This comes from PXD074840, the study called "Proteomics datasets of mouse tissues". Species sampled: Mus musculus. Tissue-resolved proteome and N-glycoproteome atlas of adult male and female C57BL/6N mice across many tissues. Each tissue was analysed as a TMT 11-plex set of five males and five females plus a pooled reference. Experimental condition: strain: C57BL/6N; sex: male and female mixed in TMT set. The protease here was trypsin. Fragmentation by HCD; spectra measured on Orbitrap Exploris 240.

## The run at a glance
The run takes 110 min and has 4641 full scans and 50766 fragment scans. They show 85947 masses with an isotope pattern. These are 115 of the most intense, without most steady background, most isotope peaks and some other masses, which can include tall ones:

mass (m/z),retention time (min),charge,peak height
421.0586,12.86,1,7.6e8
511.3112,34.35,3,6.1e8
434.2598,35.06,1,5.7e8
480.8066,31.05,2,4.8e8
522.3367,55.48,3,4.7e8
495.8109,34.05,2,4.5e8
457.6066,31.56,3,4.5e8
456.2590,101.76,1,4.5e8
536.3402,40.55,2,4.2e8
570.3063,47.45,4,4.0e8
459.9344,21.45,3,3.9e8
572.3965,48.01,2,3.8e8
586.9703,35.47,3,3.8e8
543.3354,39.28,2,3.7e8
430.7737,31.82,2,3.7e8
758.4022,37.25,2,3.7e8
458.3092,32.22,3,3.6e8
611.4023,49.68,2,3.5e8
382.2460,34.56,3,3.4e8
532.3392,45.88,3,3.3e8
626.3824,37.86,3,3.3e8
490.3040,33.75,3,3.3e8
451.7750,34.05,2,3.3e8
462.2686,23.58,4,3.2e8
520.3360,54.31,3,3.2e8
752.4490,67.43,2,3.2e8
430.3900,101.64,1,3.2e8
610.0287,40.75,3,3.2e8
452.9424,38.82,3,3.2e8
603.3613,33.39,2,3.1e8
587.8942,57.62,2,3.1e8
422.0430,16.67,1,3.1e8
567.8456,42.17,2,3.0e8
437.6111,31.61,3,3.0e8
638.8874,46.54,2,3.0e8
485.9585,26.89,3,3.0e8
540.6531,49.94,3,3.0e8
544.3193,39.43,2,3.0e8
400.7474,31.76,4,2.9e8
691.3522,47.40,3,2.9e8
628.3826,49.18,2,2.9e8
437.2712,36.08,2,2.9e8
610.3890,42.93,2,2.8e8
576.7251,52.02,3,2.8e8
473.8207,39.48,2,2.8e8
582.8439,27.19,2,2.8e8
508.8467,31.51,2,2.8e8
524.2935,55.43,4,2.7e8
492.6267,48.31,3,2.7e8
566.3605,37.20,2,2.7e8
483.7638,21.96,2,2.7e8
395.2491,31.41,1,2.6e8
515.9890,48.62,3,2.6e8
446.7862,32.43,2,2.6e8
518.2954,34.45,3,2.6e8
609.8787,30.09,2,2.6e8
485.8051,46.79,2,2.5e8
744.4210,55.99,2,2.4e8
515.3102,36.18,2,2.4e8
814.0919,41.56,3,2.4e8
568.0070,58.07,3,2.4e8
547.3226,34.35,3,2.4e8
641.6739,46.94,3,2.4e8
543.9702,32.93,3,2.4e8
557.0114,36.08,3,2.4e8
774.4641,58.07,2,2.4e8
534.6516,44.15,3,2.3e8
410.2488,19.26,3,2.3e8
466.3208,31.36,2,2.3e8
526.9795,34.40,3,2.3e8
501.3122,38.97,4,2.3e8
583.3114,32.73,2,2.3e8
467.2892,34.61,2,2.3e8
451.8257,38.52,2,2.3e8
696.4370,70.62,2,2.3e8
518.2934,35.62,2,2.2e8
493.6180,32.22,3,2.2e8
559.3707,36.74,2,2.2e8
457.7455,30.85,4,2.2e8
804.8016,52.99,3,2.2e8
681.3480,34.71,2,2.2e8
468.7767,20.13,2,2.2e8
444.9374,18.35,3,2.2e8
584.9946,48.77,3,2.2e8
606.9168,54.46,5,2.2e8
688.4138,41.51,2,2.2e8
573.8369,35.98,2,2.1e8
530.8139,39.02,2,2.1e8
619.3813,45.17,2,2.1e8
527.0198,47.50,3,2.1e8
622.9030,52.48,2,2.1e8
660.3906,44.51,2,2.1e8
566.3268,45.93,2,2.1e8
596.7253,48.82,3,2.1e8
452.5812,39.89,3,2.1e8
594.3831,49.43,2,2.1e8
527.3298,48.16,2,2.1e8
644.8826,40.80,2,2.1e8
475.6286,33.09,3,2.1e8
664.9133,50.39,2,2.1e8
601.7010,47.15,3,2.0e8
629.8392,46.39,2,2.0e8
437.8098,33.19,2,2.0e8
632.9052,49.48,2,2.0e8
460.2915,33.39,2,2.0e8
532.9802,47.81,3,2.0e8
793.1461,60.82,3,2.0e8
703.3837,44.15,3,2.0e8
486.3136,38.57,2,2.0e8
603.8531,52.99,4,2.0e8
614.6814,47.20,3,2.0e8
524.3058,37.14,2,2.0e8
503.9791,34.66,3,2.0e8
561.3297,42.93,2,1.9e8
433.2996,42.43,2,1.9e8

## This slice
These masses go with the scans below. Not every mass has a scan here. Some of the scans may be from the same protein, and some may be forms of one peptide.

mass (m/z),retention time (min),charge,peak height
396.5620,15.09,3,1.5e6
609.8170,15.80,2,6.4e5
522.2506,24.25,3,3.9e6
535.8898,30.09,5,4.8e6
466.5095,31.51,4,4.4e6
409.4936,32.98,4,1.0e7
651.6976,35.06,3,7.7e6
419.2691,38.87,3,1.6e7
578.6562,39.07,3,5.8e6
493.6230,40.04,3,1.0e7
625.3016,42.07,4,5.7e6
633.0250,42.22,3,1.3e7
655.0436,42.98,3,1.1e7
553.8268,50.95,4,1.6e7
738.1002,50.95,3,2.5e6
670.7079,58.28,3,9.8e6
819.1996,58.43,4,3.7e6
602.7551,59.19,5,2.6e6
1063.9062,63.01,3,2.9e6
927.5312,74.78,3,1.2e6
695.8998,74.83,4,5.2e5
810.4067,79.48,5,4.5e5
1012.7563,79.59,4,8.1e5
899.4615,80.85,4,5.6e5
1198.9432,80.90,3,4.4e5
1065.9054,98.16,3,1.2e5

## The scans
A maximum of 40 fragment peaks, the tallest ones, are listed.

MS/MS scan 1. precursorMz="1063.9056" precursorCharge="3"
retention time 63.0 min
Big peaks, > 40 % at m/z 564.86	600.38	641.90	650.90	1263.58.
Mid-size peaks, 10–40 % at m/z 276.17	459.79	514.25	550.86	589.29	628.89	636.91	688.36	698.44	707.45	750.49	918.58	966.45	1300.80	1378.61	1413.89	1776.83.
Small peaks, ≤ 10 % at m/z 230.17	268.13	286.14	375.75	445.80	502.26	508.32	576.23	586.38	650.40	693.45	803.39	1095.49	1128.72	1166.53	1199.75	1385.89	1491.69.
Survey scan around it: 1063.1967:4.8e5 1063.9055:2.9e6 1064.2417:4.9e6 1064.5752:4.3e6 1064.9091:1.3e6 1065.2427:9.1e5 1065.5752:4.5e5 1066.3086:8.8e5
Peptide candidates:
1. [TMT6plex]-YK[TMT6plex]PAPLATLPSTLDPAEYDVSPETR, almost certain, 99%
From: NADH dehydrogenase [ubiquinone] 1 beta subcomplex subunit 4 (Ndufb4, Q9CQC7)
What each peak is: intact tag 230.17 | int. PST-H2O 268.13 | y2 276.17 | int. PST 286.14 | b2 2+ 375.75 | b4 2+ 459.79 | y4 502.26 | b5 2+ 508.32 | int. PSTLD 514.25 | b6 2+ 564.86 | int. PAEYD 576.23 | y5 589.29 | b7 2+ 600.38 | b8-H2O 2+ 641.90 | b8 2+ 650.90 | y6 688.36 | b9-H2O 2+ 698.44 | b9 2+ 707.45 | b2 750.49 | y7 803.39 | b4 918.58 | y8 966.45 | y9 1095.49 | b6 1128.72 | y10 1166.53 | b7 1199.75 | y11 1263.58 | b8 1300.80 | y12 1378.61 | a9 1385.89 | b9 1413.89 | y13 1491.69 | y16 1776.83

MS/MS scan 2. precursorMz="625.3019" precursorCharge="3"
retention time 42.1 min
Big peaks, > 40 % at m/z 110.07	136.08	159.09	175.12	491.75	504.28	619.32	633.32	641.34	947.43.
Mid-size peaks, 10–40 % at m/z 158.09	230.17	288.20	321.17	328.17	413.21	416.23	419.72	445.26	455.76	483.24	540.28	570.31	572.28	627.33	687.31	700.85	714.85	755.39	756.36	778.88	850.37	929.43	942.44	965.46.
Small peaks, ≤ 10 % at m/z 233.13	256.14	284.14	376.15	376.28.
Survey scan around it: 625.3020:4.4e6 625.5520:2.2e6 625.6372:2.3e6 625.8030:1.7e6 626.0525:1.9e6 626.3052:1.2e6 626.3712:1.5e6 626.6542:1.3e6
Peptide candidates:
1. [TMT6plex]-GEPGGQTAPYDFYSR, almost certain, 99%
From: Phenazine biosynthesis-like domain-containing protein 1 (Pbld1, Q9DCG6)
What each peak is: immonium Y 136.08 | y1-NH3 158.09 | y1 175.12 | intact tag 230.17 | int. PYD 376.15 | b2 416.23 | b4 570.31 | y4 572.28 | b5 627.33 | y5 687.31 | b6 755.39 | y6 850.37 | y7 947.43
Further peaks fit a co-eluting peptide: [TMT6plex]-SQHERDPWYQWDHSELR, 4+, precursor 625.30. Ions: y2 288.20 | b2 445.26 | y4 504.28 | y5 641.34 | y6 756.36 | y7 942.44

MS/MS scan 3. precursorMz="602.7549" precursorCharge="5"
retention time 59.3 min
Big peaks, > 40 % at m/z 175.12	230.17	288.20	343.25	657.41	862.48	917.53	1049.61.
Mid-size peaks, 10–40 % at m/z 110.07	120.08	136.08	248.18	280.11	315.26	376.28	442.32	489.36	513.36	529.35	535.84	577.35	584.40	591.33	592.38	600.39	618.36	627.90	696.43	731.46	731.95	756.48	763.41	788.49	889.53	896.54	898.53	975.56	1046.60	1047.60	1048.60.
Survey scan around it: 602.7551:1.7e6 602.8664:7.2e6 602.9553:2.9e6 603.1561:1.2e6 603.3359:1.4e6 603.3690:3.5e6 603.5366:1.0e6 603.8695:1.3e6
Peptide candidates: no peptide assigned
Some peaks fit a peptide that may have been co-isolated: [TMT6plex]-LVAAFGELR, 2+, precursor 602.87. Ions: y1 175.12 | y2 288.20 | b2 442.32 | b3 513.36 | b4 584.40 | b5 731.46 | y7 763.41 | b6 788.49 | y8 862.48 | b7 917.53

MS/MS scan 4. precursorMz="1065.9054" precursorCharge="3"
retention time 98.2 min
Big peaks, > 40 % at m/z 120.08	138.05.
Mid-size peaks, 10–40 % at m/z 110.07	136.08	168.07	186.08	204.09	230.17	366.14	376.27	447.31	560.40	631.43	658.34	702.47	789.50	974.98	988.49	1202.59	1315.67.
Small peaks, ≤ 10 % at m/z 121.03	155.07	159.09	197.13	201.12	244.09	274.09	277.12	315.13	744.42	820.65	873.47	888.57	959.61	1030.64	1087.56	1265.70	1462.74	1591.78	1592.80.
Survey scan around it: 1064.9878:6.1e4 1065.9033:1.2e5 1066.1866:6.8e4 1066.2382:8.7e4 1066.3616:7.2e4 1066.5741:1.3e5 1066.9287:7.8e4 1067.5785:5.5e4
Peptide candidates:
1. [TMT6plex]-AGWSLEDVDLFEINEAFAAVSAAIAK[TMT6plex], almost certain, 99%
From: Acetyl-CoA acetyltransferase, cytosolic (Acat2, Q8CAY6)
What each peak is: immonium F 120.08 | immonium W 159.09 | int. SL 201.12 | intact tag 230.17 | int. NE 244.09 | int. FE 277.12 | int. NEA 315.13 | y1 376.27 | y2 447.31 | y3 560.40 | y4 631.43 | y5 702.47 | b5 744.42 | y6 789.50 | b6 873.47 | y7 888.57 | y8 959.61 | b7 988.49 | y9 1030.64 | b8 1087.56 | b9 1202.59 | b10 1315.67 | b11 1462.74 | b12 1591.78 | b12 isotope 1592.80

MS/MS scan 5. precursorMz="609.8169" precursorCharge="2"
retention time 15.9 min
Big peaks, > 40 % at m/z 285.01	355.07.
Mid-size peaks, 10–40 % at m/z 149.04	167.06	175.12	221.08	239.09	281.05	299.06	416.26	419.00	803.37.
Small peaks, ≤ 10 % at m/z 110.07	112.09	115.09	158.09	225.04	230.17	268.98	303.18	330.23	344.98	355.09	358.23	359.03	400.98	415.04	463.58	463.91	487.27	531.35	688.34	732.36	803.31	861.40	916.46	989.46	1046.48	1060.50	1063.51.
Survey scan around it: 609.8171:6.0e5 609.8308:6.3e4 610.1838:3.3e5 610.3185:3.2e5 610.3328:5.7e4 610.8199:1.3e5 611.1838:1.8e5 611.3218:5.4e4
Peptide candidates:
1. [TMT6plex]-QESGGDLQR, almost certain, 99%
From: Integrin alpha-3 (Itga3, Q62470)
What each peak is: immonium R-NH3 112.09 | y1-NH3 158.09 | y1 175.12 | intact tag 230.17 | y2 303.18 | a1 330.23 | b1 358.23 | y3 416.26 | b2 487.27 | b5 688.34 | y7 732.36 | b6 803.37 | y8 861.40 | b7 916.46

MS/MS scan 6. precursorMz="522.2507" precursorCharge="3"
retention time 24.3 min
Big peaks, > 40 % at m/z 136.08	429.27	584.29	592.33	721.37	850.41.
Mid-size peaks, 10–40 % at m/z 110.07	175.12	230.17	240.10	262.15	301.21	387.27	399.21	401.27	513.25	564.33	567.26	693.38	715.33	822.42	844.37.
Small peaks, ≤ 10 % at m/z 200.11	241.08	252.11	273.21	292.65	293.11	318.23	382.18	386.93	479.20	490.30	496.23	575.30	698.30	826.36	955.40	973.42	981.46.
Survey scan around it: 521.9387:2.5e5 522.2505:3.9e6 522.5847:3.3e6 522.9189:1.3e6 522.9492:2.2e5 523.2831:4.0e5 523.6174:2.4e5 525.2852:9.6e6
Peptide candidates:
1. [TMT6plex]-AQYEEMANHSR, almost certain, 99%
From: Keratin, type II cytoskeletal 7 (Krt7, Q9DCV7) (or a close relative)
What each peak is: immonium H 110.07 | immonium Y 136.08 | y1 175.12 | y3 2+ 200.11 | intact tag 230.17 | int. NH 252.11 | y2 262.15 | a1 273.21 | y5 2+ 292.65 | int. YE 293.11 | b1 301.21 | y3-NH3 382.18 | y3 399.21 | a2 401.27 | b2 429.27 | y4-NH3 496.23 | y4 513.25 | a3 564.33 | y5-NH3 567.26 | b3-NH3 575.30 | y5 584.29 | b3 592.33 | a4 693.38 | y6-NH3 698.30 | y6 715.33 | b4 721.37 | a5 822.42 | y7-H2O 826.36 | y7 844.37 | b5 850.41 | y8-H2O 955.40 | y8 973.42 | b6 981.46

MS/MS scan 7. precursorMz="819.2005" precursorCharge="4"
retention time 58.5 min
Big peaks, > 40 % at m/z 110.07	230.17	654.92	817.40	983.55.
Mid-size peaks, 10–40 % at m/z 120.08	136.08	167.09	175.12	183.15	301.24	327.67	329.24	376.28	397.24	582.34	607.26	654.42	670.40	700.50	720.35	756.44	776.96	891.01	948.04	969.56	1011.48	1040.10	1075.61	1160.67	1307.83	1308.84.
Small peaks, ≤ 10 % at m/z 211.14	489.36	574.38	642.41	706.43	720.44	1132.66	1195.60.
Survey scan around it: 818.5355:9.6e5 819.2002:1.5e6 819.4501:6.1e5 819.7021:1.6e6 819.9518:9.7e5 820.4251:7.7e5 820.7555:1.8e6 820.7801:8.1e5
Peptide candidates:
1. [TMT6plex]-ELGLNPEK[TMT6plex]VNIDGGAIALGHPLGASGC[Carbamidomethyl]R, almost certain, 99%
From: Acetyl-CoA acetyltransferase, cytosolic (Acat2, Q8CAY6)
What each peak is: immonium H 110.07 | y1 175.12 | int. PL-CO 183.15 | int. PL 211.14 | intact tag 230.17 | y6 607.26 | b4 642.41 | b8 2+ 670.40 | y7 720.35 | b5 756.44 | b10 2+ 776.96 | y8 817.40 | b12 2+ 891.01 | b14 2+ 948.04 | b15 2+ 983.55 | y10 1011.48 | b16 2+ 1040.10 | b17 2+ 1075.61 | b19 2+ 1160.67 | y12 1195.60

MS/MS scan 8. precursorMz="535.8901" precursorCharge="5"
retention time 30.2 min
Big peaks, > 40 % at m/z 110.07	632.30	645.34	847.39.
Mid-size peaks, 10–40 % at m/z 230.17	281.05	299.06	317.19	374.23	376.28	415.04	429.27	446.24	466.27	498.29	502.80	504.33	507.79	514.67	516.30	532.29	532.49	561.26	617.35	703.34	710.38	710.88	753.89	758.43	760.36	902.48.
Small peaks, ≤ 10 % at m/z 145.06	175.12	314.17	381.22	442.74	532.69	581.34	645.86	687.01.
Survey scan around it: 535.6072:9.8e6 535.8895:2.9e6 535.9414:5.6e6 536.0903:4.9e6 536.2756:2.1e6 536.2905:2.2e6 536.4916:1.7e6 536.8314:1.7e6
Peptide candidates:
1. [TMT6plex]-K[TMT6plex]C[Carbamidomethyl]PSTHSEELRDC[Carbamidomethyl]IQK[TMT6plex], almost certain, 99%
From: Glutamate--cysteine ligase regulatory subunit (Gclm, O09172)
What each peak is: immonium H 110.07 | intact tag 230.17 | b2 2+ 374.23 | y1 376.28 | b4 2+ 466.27 | y2 504.33 | b5-H2O 2+ 507.79 | precursor-H2O 5+ 532.29 | precursor-NH3 5+ 532.49 | precursor-NH3 5+ isotope 532.69 | y7 2+ 581.34 | y8 2+ 645.86 | b13 3+ 687.01 | y9 2+ 710.38 | y9 2+ isotope 710.88 | y10 2+ 753.89
Further peaks fit a co-eluting peptide: [TMT6plex]-AQSELSGAADEAAR, 3+, precursor 535.61. Ions: y1 175.12 | y3 317.19 | b2 429.27 | y4 446.24 | b3 516.30 | y5 561.26 | y6 632.30 | b4 645.34 | y7 703.34 | b5 758.43 | y8 760.36 | y9 847.39 | b7 902.48

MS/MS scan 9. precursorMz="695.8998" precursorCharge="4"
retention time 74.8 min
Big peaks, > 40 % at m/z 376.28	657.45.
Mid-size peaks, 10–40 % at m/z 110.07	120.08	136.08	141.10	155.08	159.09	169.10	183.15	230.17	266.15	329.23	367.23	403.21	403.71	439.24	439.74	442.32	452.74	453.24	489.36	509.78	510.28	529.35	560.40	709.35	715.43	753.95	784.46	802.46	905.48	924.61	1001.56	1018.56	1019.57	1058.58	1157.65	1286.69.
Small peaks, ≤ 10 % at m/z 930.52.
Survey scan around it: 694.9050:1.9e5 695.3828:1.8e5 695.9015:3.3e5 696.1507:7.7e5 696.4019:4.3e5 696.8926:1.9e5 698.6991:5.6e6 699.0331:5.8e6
Peptide candidates:
1. [TMT6plex]-IVSWSQAGVEPSVMGVGPIPAIK[TMT6plex], almost certain, 99%
From: Acetyl-CoA acetyltransferase, cytosolic (Acat2, Q8CAY6)
What each peak is: int. PA-CO 141.10 | int. GP 155.08 | immonium W 159.09 | int. PA 169.10 | intact tag 230.17 | y4 2+ 329.23 | y1 376.28 | b2 442.32 | y2 489.36 | b3 529.35 | y3 560.40 | y4 657.45 | b4 715.43 | b5-H2O 784.46 | b5 802.46 | y7 924.61 | b6 930.52 | b7 1001.56 | b8 1058.58 | b9 1157.65 | b10 1286.69

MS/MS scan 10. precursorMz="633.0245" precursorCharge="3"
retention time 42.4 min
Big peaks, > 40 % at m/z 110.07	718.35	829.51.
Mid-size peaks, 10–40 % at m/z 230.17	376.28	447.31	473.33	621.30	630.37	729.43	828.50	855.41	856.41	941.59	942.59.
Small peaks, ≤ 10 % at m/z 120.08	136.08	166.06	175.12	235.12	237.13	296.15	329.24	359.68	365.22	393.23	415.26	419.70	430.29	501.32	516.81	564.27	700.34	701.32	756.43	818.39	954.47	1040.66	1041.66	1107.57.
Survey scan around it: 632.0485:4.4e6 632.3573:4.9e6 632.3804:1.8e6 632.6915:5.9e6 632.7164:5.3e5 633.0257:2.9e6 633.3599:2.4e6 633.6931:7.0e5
Peptide candidates:
1. [TMT6plex]-REYLLQYNDPK[TMT6plex], highly likely, 90%
From: NADH dehydrogenase [ubiquinone] 1 beta subcomplex subunit 4 (Ndufb4, Q9CQC7)
What each peak is: immonium Y 136.08 | intact tag 230.17 | y1 376.28 | y2 473.33 | b6 2+ 516.81
Further peaks fit a co-eluting peptide: [TMT6plex]-VTAEVVLVHPGGGSTSR, 3+, precursor 632.36. Ions: y1 175.12 | b2 430.29 | b3 501.32 | y6 564.27 | y7 621.30 | b4 630.37 | y8 718.35 | b5 729.43 | b6 828.50 | y9 855.41 | b7 941.59 | y10 954.47 | b8 1040.66

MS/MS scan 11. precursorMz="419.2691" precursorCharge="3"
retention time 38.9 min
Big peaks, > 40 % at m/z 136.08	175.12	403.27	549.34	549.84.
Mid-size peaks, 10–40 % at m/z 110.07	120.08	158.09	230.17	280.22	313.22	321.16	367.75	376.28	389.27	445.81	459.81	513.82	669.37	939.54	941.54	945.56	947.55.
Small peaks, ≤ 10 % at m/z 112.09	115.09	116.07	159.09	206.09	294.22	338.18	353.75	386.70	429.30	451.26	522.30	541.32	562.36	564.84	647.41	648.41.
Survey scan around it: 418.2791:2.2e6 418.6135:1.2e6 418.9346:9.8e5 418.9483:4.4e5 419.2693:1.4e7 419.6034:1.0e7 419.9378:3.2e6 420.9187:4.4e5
Peptide candidates: none found

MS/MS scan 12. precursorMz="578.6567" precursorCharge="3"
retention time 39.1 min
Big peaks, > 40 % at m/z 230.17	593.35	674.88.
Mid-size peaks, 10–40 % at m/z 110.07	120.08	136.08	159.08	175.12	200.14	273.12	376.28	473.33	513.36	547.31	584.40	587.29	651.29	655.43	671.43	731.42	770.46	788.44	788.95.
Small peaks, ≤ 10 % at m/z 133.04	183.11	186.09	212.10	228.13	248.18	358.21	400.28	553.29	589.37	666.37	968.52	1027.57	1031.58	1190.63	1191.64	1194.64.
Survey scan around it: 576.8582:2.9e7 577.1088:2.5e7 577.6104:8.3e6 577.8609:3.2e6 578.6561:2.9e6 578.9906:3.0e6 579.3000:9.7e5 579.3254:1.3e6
Peptide candidates:
1. SANIYPNFRPTPK[TMT6plex], almost certain, 99%
From: NADH dehydrogenase [ubiquinone] 1 beta subcomplex subunit 4 (Ndufb4, Q9CQC7)
What each peak is: immonium F 120.08 | immonium Y 136.08 | b2 159.08 | int. AN 186.09 | int. NI-CO 200.14 | int. PN 212.10 | int. NI 228.13 | intact tag 230.17 | b3 273.12 | y1 376.28 | y2 473.33 | y8 2+ 593.35 | y9-NH3 2+ 666.37 | y4 671.43 | y9 2+ 674.88 | y10 2+ 731.42 | y11 2+ 788.44 | y11 2+ isotope 788.95

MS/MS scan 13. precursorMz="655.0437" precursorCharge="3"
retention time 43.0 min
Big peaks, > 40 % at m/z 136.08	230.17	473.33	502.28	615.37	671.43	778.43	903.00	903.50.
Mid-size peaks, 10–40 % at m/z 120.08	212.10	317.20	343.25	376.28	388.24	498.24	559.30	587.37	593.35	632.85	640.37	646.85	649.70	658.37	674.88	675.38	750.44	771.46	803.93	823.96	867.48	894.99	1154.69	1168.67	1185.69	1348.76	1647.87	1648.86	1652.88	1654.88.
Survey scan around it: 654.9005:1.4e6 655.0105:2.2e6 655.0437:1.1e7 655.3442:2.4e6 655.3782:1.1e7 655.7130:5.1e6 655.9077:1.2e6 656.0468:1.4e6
Relative to scan 12, the neutral mass is about 229.16 Da heavier. The peaks in common include that scan's y1, y2, y4, y8 2+ and y9 2+. Moved by the same mass: scan 12's b2 to 388.24, b3 to 502.28.
Peptide candidates:
1. [TMT6plex]-SANIYPNFRPTPK[TMT6plex], almost certain, 99%
From: NADH dehydrogenase [ubiquinone] 1 beta subcomplex subunit 4 (Ndufb4, Q9CQC7)
What each peak is: immonium F 120.08 | immonium Y 136.08 | int. PN 212.10 | intact tag 230.17 | b1 317.20 | y1 376.28 | b2 388.24 | y2 473.33 | b3 502.28 | a4 587.37 | y8 2+ 593.35 | b4 615.37 | b9 2+ 646.85 | y4 671.43 | y9 2+ 674.88 | y9 2+ isotope 675.38 | a5 750.44 | b5 778.43 | y12 2+ 823.96 | y8-NH3 1168.67 | y8 1185.69 | y9 1348.76

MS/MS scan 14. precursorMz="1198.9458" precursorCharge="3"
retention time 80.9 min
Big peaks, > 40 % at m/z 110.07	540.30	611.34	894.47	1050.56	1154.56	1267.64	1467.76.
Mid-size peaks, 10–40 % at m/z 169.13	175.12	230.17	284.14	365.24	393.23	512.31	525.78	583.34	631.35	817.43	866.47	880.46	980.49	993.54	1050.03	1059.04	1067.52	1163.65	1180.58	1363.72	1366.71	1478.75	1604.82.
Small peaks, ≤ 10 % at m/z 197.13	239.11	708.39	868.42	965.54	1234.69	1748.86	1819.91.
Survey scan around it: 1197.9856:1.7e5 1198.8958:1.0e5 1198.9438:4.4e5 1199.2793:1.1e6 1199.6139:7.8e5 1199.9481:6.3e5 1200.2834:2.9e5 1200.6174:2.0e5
Peptide candidates:
1. [TMT6plex]-YFAPWVGIAEDPVTGSAHTVLSSYWSQQLR, almost certain, 99%
From: Phenazine biosynthesis-like domain-containing protein 1 (Pbld1, Q9DCG6)
What each peak is: immonium H 110.07 | int. PV-CO 169.13 | y1 175.12 | int. PV 197.13 | intact tag 230.17 | int. HT 239.11 | int. PW 284.14 | a1 365.24 | b1 393.23 | a2 512.31 | b2 540.30 | a3 583.34 | b3 611.34 | y5 631.35 | b4 708.39 | y6 817.43 | a5 866.47 | b5 894.47 | a6 965.54 | y7 980.49 | b6 993.54 | y19-H2O 2+ 1050.03 | b7 1050.56 | y19 2+ 1059.04 | y8 1067.52 | y9 1154.56 | b8 1163.65 | b9 1234.69 | y10 1267.64 | b10 1363.72 | y11 1366.71 | y12 1467.76 | b11 1478.75 | y13 1604.82 | y16 1819.91

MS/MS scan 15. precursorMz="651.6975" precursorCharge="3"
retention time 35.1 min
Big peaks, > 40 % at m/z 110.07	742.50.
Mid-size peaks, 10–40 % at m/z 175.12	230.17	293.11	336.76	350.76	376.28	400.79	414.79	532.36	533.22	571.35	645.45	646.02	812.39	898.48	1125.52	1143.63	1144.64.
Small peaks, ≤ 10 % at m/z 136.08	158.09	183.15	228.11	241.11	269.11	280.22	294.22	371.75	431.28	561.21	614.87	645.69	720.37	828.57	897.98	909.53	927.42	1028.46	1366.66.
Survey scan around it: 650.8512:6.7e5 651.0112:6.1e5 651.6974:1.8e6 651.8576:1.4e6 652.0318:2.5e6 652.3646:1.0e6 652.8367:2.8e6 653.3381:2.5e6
Peptide candidates:
1. [TMT6plex]-K[TMT6plex]LQPTDSFTQSSR, almost certain, 99%
From: Phenazine biosynthesis-like domain-containing protein 1 (Pbld1, Q9DCG6)
What each peak is: y1-NH3 158.09 | y1 175.12 | intact tag 230.17 | b1 2+ 294.22 | b2 2+ 350.76 | b3 2+ 414.79 | b6 2+ 571.35 | b7 2+ 614.87 | precursor-H2O 3+ 645.69 | precursor-NH3 3+ 646.02 | y7 812.39 | b3 828.57 | y8 927.42 | y9 1028.46 | y10 1125.52 | y12 1366.66

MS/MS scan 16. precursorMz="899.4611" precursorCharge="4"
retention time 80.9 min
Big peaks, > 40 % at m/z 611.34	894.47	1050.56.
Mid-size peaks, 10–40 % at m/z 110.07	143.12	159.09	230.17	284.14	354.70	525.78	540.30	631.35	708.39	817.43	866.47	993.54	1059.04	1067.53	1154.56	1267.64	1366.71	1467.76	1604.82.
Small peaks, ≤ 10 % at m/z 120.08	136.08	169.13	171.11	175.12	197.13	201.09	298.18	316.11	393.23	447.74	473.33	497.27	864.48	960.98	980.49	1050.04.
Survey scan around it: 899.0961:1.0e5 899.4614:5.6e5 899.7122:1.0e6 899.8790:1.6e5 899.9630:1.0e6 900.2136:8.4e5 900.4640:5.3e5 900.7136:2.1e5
The same neutral mass as scan 14, at another charge and at about the same time. Shared peaks include scan 14's y7, y8, y9, y10, y11, y12, y13 and y19 2+.
Peptide candidates:
1. [TMT6plex]-YFAPWVGIAEDPVTGSAHTVLSSYWSQQLR, almost certain, 99%
From: Phenazine biosynthesis-like domain-containing protein 1 (Pbld1, Q9DCG6)
What each peak is: immonium H 110.07 | immonium F 120.08 | immonium Y 136.08 | int. GI-CO 143.12 | immonium W 159.09 | int. PV-CO 169.13 | int. GI 171.11 | y1 175.12 | int. PV 197.13 | int. AE 201.09 | intact tag 230.17 | int. PW 284.14 | int. PVT 298.18 | int. AED 316.11 | b1 393.23 | b2 540.30 | b3 611.34 | y5 631.35 | b4 708.39 | y6 817.43 | a5 866.47 | b5 894.47 | y17 2+ 960.98 | y7 980.49 | b6 993.54 | y19-H2O 2+ 1050.04 | b7 1050.56 | y19 2+ 1059.04 | y8 1067.53 | y9 1154.56 | y10 1267.64 | y11 1366.71 | y12 1467.76 | y13 1604.82

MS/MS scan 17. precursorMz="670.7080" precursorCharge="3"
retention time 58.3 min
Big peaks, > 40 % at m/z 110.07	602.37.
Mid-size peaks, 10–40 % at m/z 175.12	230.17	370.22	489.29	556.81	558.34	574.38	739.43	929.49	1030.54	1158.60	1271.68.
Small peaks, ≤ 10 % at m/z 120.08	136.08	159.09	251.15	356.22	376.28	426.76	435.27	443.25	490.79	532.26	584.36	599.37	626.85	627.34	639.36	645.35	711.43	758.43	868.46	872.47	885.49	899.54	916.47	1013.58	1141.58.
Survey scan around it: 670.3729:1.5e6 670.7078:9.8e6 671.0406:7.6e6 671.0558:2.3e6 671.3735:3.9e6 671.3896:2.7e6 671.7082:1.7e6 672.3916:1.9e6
Peptide candidates:
1. [TMT6plex]-ASTLHLQTGNLLNWGR, almost certain, 99%
From: Glutamate--cysteine ligase regulatory subunit (Gclm, O09172)
What each peak is: immonium H 110.07 | immonium W 159.09 | y1 175.12 | intact tag 230.17 | int. LH 251.15 | b5 2+ 370.22 | b6 2+ 426.76 | b3 489.29 | b7 2+ 490.79 | y4 532.26 | a4 574.38 | b4-H2O 584.36 | b4 602.37 | b10 2+ 626.85 | y11-H2O 2+ 627.34 | y5 645.35 | a5 711.43 | b5 739.43 | y6 758.43 | y7 872.47 | y8 929.49 | y9 1030.54 | y10-NH3 1141.58 | y10 1158.60 | y11 1271.68

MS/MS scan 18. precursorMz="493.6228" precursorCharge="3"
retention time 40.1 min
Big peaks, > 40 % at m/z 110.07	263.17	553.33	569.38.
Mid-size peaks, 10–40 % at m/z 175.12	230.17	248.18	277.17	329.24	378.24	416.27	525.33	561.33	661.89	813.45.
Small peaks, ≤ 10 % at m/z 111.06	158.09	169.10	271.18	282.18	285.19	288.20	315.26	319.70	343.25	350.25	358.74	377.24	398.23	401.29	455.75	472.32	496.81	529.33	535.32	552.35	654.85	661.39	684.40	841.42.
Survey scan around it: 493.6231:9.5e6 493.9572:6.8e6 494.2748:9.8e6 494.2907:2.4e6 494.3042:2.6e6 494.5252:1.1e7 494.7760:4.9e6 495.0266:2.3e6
Peptide candidates:
1. [TMT6plex]-VSHIEDPALIR, almost certain, 99%
From: NADH dehydrogenase [ubiquinone] 1 beta subcomplex subunit 4 (Ndufb4, Q9CQC7)
What each peak is: immonium H 110.07 | y1-NH3 158.09 | int. PA 169.10 | y1 175.12 | intact tag 230.17 | y2-NH3 271.18 | b3 2+ 277.17 | int. PAL 282.18 | y5 2+ 285.19 | y2 288.20 | b1 329.24 | b5 2+ 398.23 | y3 401.29 | b2 416.27 | b6 2+ 455.75 | y4 472.32 | a3 525.33 | b3-H2O 535.32 | y5-NH3 552.35 | b3 553.33 | y5 569.38 | y6 684.40 | y7 813.45

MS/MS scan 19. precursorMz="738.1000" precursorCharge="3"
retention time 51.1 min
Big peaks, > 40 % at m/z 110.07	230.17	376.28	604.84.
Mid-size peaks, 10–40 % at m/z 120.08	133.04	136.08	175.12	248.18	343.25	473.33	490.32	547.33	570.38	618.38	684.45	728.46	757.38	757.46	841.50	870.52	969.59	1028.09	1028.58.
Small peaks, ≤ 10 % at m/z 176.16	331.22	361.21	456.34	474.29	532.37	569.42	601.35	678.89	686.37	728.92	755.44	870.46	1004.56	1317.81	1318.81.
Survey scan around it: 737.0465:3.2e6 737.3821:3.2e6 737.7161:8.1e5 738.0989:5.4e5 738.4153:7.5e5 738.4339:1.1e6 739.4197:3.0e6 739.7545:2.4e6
Peptide candidates:
1. [TMT6plex]-AGHFDK[TMT6plex]EIVPVLVSSR, highly likely, 90%
From: Acetyl-CoA acetyltransferase, cytosolic (Acat2, Q8CAY6)
What each peak is: immonium H 110.07 | immonium F 120.08 | y1 175.12 | intact tag 230.17 | b8 2+ 678.89 | y11 2+ 728.46 | b5 757.38 | y7 757.46

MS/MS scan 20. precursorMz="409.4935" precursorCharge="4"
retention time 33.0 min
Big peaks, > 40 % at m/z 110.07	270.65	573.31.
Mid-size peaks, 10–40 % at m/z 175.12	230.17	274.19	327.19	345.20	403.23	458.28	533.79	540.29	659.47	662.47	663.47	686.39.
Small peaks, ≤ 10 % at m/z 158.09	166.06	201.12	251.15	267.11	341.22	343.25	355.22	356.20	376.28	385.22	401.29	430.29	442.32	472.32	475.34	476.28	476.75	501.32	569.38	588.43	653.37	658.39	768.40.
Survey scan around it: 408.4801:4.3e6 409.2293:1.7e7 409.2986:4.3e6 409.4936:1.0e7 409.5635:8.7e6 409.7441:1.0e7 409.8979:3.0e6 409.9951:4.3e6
Against scan 18, the neutral mass is about 156.10 Da heavier. Recurring here: that scan's y1, y3, y4 and y5. Moved by the same mass, divided by the ion's charge: scan 18's b3 2+ to 355.22 (b4 2+ here), b5 2+ to 476.28 (b6 2+ here), b6 2+ to 533.79 (b7 2+ here).
Peptide candidates:
1. [TMT6plex]-RVSHIEDPALIR, almost certain, 99%
From: NADH dehydrogenase [ubiquinone] 1 beta subcomplex subunit 4 (Ndufb4, Q9CQC7)
What each peak is: immonium H 110.07 | y1-NH3 158.09 | y1 175.12 | intact tag 230.17 | b4 2+ 355.22 | b7 3+ 356.20 | y3 401.29 | y4 472.32 | b6 2+ 476.28 | b7 2+ 533.79 | y5 569.38

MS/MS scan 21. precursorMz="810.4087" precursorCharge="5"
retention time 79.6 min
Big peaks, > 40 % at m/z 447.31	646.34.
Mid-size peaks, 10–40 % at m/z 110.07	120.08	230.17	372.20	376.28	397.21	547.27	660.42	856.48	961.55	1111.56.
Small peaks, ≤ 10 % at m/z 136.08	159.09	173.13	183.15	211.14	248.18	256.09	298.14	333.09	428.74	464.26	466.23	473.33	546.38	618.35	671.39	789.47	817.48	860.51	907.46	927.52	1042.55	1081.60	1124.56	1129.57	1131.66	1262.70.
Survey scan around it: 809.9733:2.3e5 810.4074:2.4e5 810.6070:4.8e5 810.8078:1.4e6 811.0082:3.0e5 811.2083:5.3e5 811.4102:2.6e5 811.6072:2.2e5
Peptide candidates:
1. [TMT6plex]-MGEVPLADSILC[Carbamidomethyl]DGLTDAFHNYHMGITAENVAK[TMT6plex], almost certain, 99%
From: Acetyl-CoA acetyltransferase, cytosolic (Acat2, Q8CAY6)
What each peak is: immonium H 110.07 | immonium F 120.08 | immonium Y 136.08 | int. PL-CO 183.15 | int. PL 211.14 | intact tag 230.17 | int. C[Carbamidomethyl]DG 333.09 | y1 376.28 | int. PLAD 397.21 | y2 447.31 | y3 546.38 | b3 547.27 | a4 618.35 | b4 646.34 | y4 660.42 | y5 789.47 | b6 856.48 | y6 860.51 | y14 2+ 907.46 | b7 927.52 | y7 961.55 | b8 1042.55 | b9-H2O 1111.56 | y18 2+ 1124.56 | b9 1129.57 | y9 1131.66 | y10 1262.70

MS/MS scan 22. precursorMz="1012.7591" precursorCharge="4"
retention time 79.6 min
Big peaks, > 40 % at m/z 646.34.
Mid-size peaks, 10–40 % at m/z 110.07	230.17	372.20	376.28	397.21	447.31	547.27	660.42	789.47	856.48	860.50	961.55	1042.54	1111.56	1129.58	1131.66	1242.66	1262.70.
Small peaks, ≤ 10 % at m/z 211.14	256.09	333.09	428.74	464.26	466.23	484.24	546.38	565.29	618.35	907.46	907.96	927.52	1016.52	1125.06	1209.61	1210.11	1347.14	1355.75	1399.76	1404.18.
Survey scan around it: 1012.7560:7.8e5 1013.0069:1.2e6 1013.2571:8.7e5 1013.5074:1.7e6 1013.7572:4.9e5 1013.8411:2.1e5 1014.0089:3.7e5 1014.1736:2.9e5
Same neutral mass as scan 21, in a different charge state and at about the same time. Recurring here: scan 21's y3, y4, y5, y6, y7, y9, y10 and y14 2+.
Peptide candidates:
1. [TMT6plex]-MGEVPLADSILC[Carbamidomethyl]DGLTDAFHNYHMGITAENVAK[TMT6plex], almost certain, 99%
From: Acetyl-CoA acetyltransferase, cytosolic (Acat2, Q8CAY6)
What each peak is: immonium H 110.07 | int. PL 211.14 | intact tag 230.17 | int. C[Carbamidomethyl]DG 333.09 | y1 376.28 | int. PLAD 397.21 | y2 447.31 | int. PLADS 484.24 | y3 546.38 | b3 547.27 | a4 618.35 | b4 646.34 | y4 660.42 | y5 789.47 | b6 856.48 | y6 860.50 | y14 2+ 907.46 | y14 2+ isotope 907.96 | b7 927.52 | y7 961.55 | y16 2+ 1016.52 | b8 1042.54 | b9-H2O 1111.56 | b9 1129.58 | y9 1131.66 | y20 2+ 1209.61 | y20 2+ isotope 1210.11 | b10 1242.66 | y10 1262.70 | y22 2+ 1347.14 | b11 1355.75 | y11 1399.76

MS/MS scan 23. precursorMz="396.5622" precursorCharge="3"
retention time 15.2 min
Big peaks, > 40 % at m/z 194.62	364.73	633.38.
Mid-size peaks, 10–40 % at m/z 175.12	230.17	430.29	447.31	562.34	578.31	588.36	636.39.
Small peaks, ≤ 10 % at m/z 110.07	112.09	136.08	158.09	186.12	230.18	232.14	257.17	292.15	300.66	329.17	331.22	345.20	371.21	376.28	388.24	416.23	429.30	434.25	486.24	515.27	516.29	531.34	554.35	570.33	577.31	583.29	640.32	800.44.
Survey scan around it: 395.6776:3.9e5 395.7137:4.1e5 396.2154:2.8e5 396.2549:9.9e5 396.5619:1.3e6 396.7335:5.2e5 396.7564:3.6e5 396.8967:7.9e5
Peptide candidates:
1. [TMT6plex]-TVTGPDGRR, almost certain, 99%
From: Fibrinogen alpha chain (Fga, E9PV24)
What each peak is: immonium R-NH3 112.09 | y1-NH3 158.09 | y1 175.12 | y3 2+ 194.62 | intact tag 230.17 | y5-NH3 2+ 292.15 | y5 2+ 300.66 | y6 2+ 329.17 | b1 331.22 | y3-NH3 371.21 | y3 388.24 | b2 430.29 | y4-NH3 486.24 | b3 531.34 | y5-NH3 583.29 | b4 588.36 | y6-NH3 640.32 | b6 800.44

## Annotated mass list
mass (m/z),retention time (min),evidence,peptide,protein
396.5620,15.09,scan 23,[TMT6plex]-TVTGPDGRR,Fga
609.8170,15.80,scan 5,[TMT6plex]-QESGGDLQR,Itga3
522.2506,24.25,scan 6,[TMT6plex]-AQYEEMANHSR,Krt7 (or a close relative)
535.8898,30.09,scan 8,[TMT6plex]-K[TMT6plex]C[Carbamidomethyl]PSTHSEELRDC[Carbamidomethyl]IQK[TMT6plex],Gclm
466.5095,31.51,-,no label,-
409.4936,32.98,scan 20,[TMT6plex]-RVSHIEDPALIR,Ndufb4
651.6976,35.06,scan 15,[TMT6plex]-K[TMT6plex]LQPTDSFTQSSR,Pbld1
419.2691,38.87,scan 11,no label,-
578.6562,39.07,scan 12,SANIYPNFRPTPK[TMT6plex],Ndufb4
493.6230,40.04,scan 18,[TMT6plex]-VSHIEDPALIR,Ndufb4
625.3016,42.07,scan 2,[TMT6plex]-GEPGGQTAPYDFYSR,Pbld1
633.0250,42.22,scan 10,[TMT6plex]-REYLLQYNDPK[TMT6plex],Ndufb4
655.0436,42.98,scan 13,[TMT6plex]-SANIYPNFRPTPK[TMT6plex],Ndufb4
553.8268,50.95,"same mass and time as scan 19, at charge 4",[TMT6plex]-AGHFDK[TMT6plex]EIVPVLVSSR,Acat2
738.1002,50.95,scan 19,[TMT6plex]-AGHFDK[TMT6plex]EIVPVLVSSR,Acat2
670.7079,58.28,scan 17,[TMT6plex]-ASTLHLQTGNLLNWGR,Gclm
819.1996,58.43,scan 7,[TMT6plex]-ELGLNPEK[TMT6plex]VNIDGGAIALGHPLGASGC[Carbamidomethyl]R,Acat2
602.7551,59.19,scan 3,no label,-
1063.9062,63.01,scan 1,[TMT6plex]-YK[TMT6plex]PAPLATLPSTLDPAEYDVSPETR,Ndufb4
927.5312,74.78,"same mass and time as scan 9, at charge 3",[TMT6plex]-IVSWSQAGVEPSVMGVGPIPAIK[TMT6plex],Acat2
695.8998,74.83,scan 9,[TMT6plex]-IVSWSQAGVEPSVMGVGPIPAIK[TMT6plex],Acat2
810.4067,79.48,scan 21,[TMT6plex]-MGEVPLADSILC[Carbamidomethyl]DGLTDAFHNYHMGITAENVAK[TMT6plex],Acat2
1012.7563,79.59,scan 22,[TMT6plex]-MGEVPLADSILC[Carbamidomethyl]DGLTDAFHNYHMGITAENVAK[TMT6plex],Acat2
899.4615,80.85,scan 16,[TMT6plex]-YFAPWVGIAEDPVTGSAHTVLSSYWSQQLR,Pbld1
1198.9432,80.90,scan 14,[TMT6plex]-YFAPWVGIAEDPVTGSAHTVLSSYWSQQLR,Pbld1
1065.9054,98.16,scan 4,[TMT6plex]-AGWSLEDVDLFEINEAFAAVSAAIAK[TMT6plex],Acat2

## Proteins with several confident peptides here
- Scans 1, 10, 12, 13, 18 and 20: 5 peptides of NADH dehydrogenase [ubiquinone] 1 beta subcomplex subunit 4 (Ndufb4, Q9CQC7). These scans cover residues 6-30, 45-67 and 73-85 of its 129 residues.
- Scans 2, 14, 15 and 16: 3 peptides of Phenazine biosynthesis-like domain-containing protein 1 (Pbld1, Q9DCG6). These scans cover residues 52-64 and 202-246 of its 288 residues.
- Scans 4, 7, 9, 19, 21 and 22: 5 peptides of Acetyl-CoA acetyltransferase, cytosolic (Acat2, Q8CAY6). These scans cover residues 137-169, 195-210, 280-302 and 308-361 of its 397 residues.
- Scans 8 and 17: 2 peptides of Glutamate--cysteine ligase regulatory subunit (Gclm, O09172). These scans cover residues 15-30 and 34-49 of its 274 residues.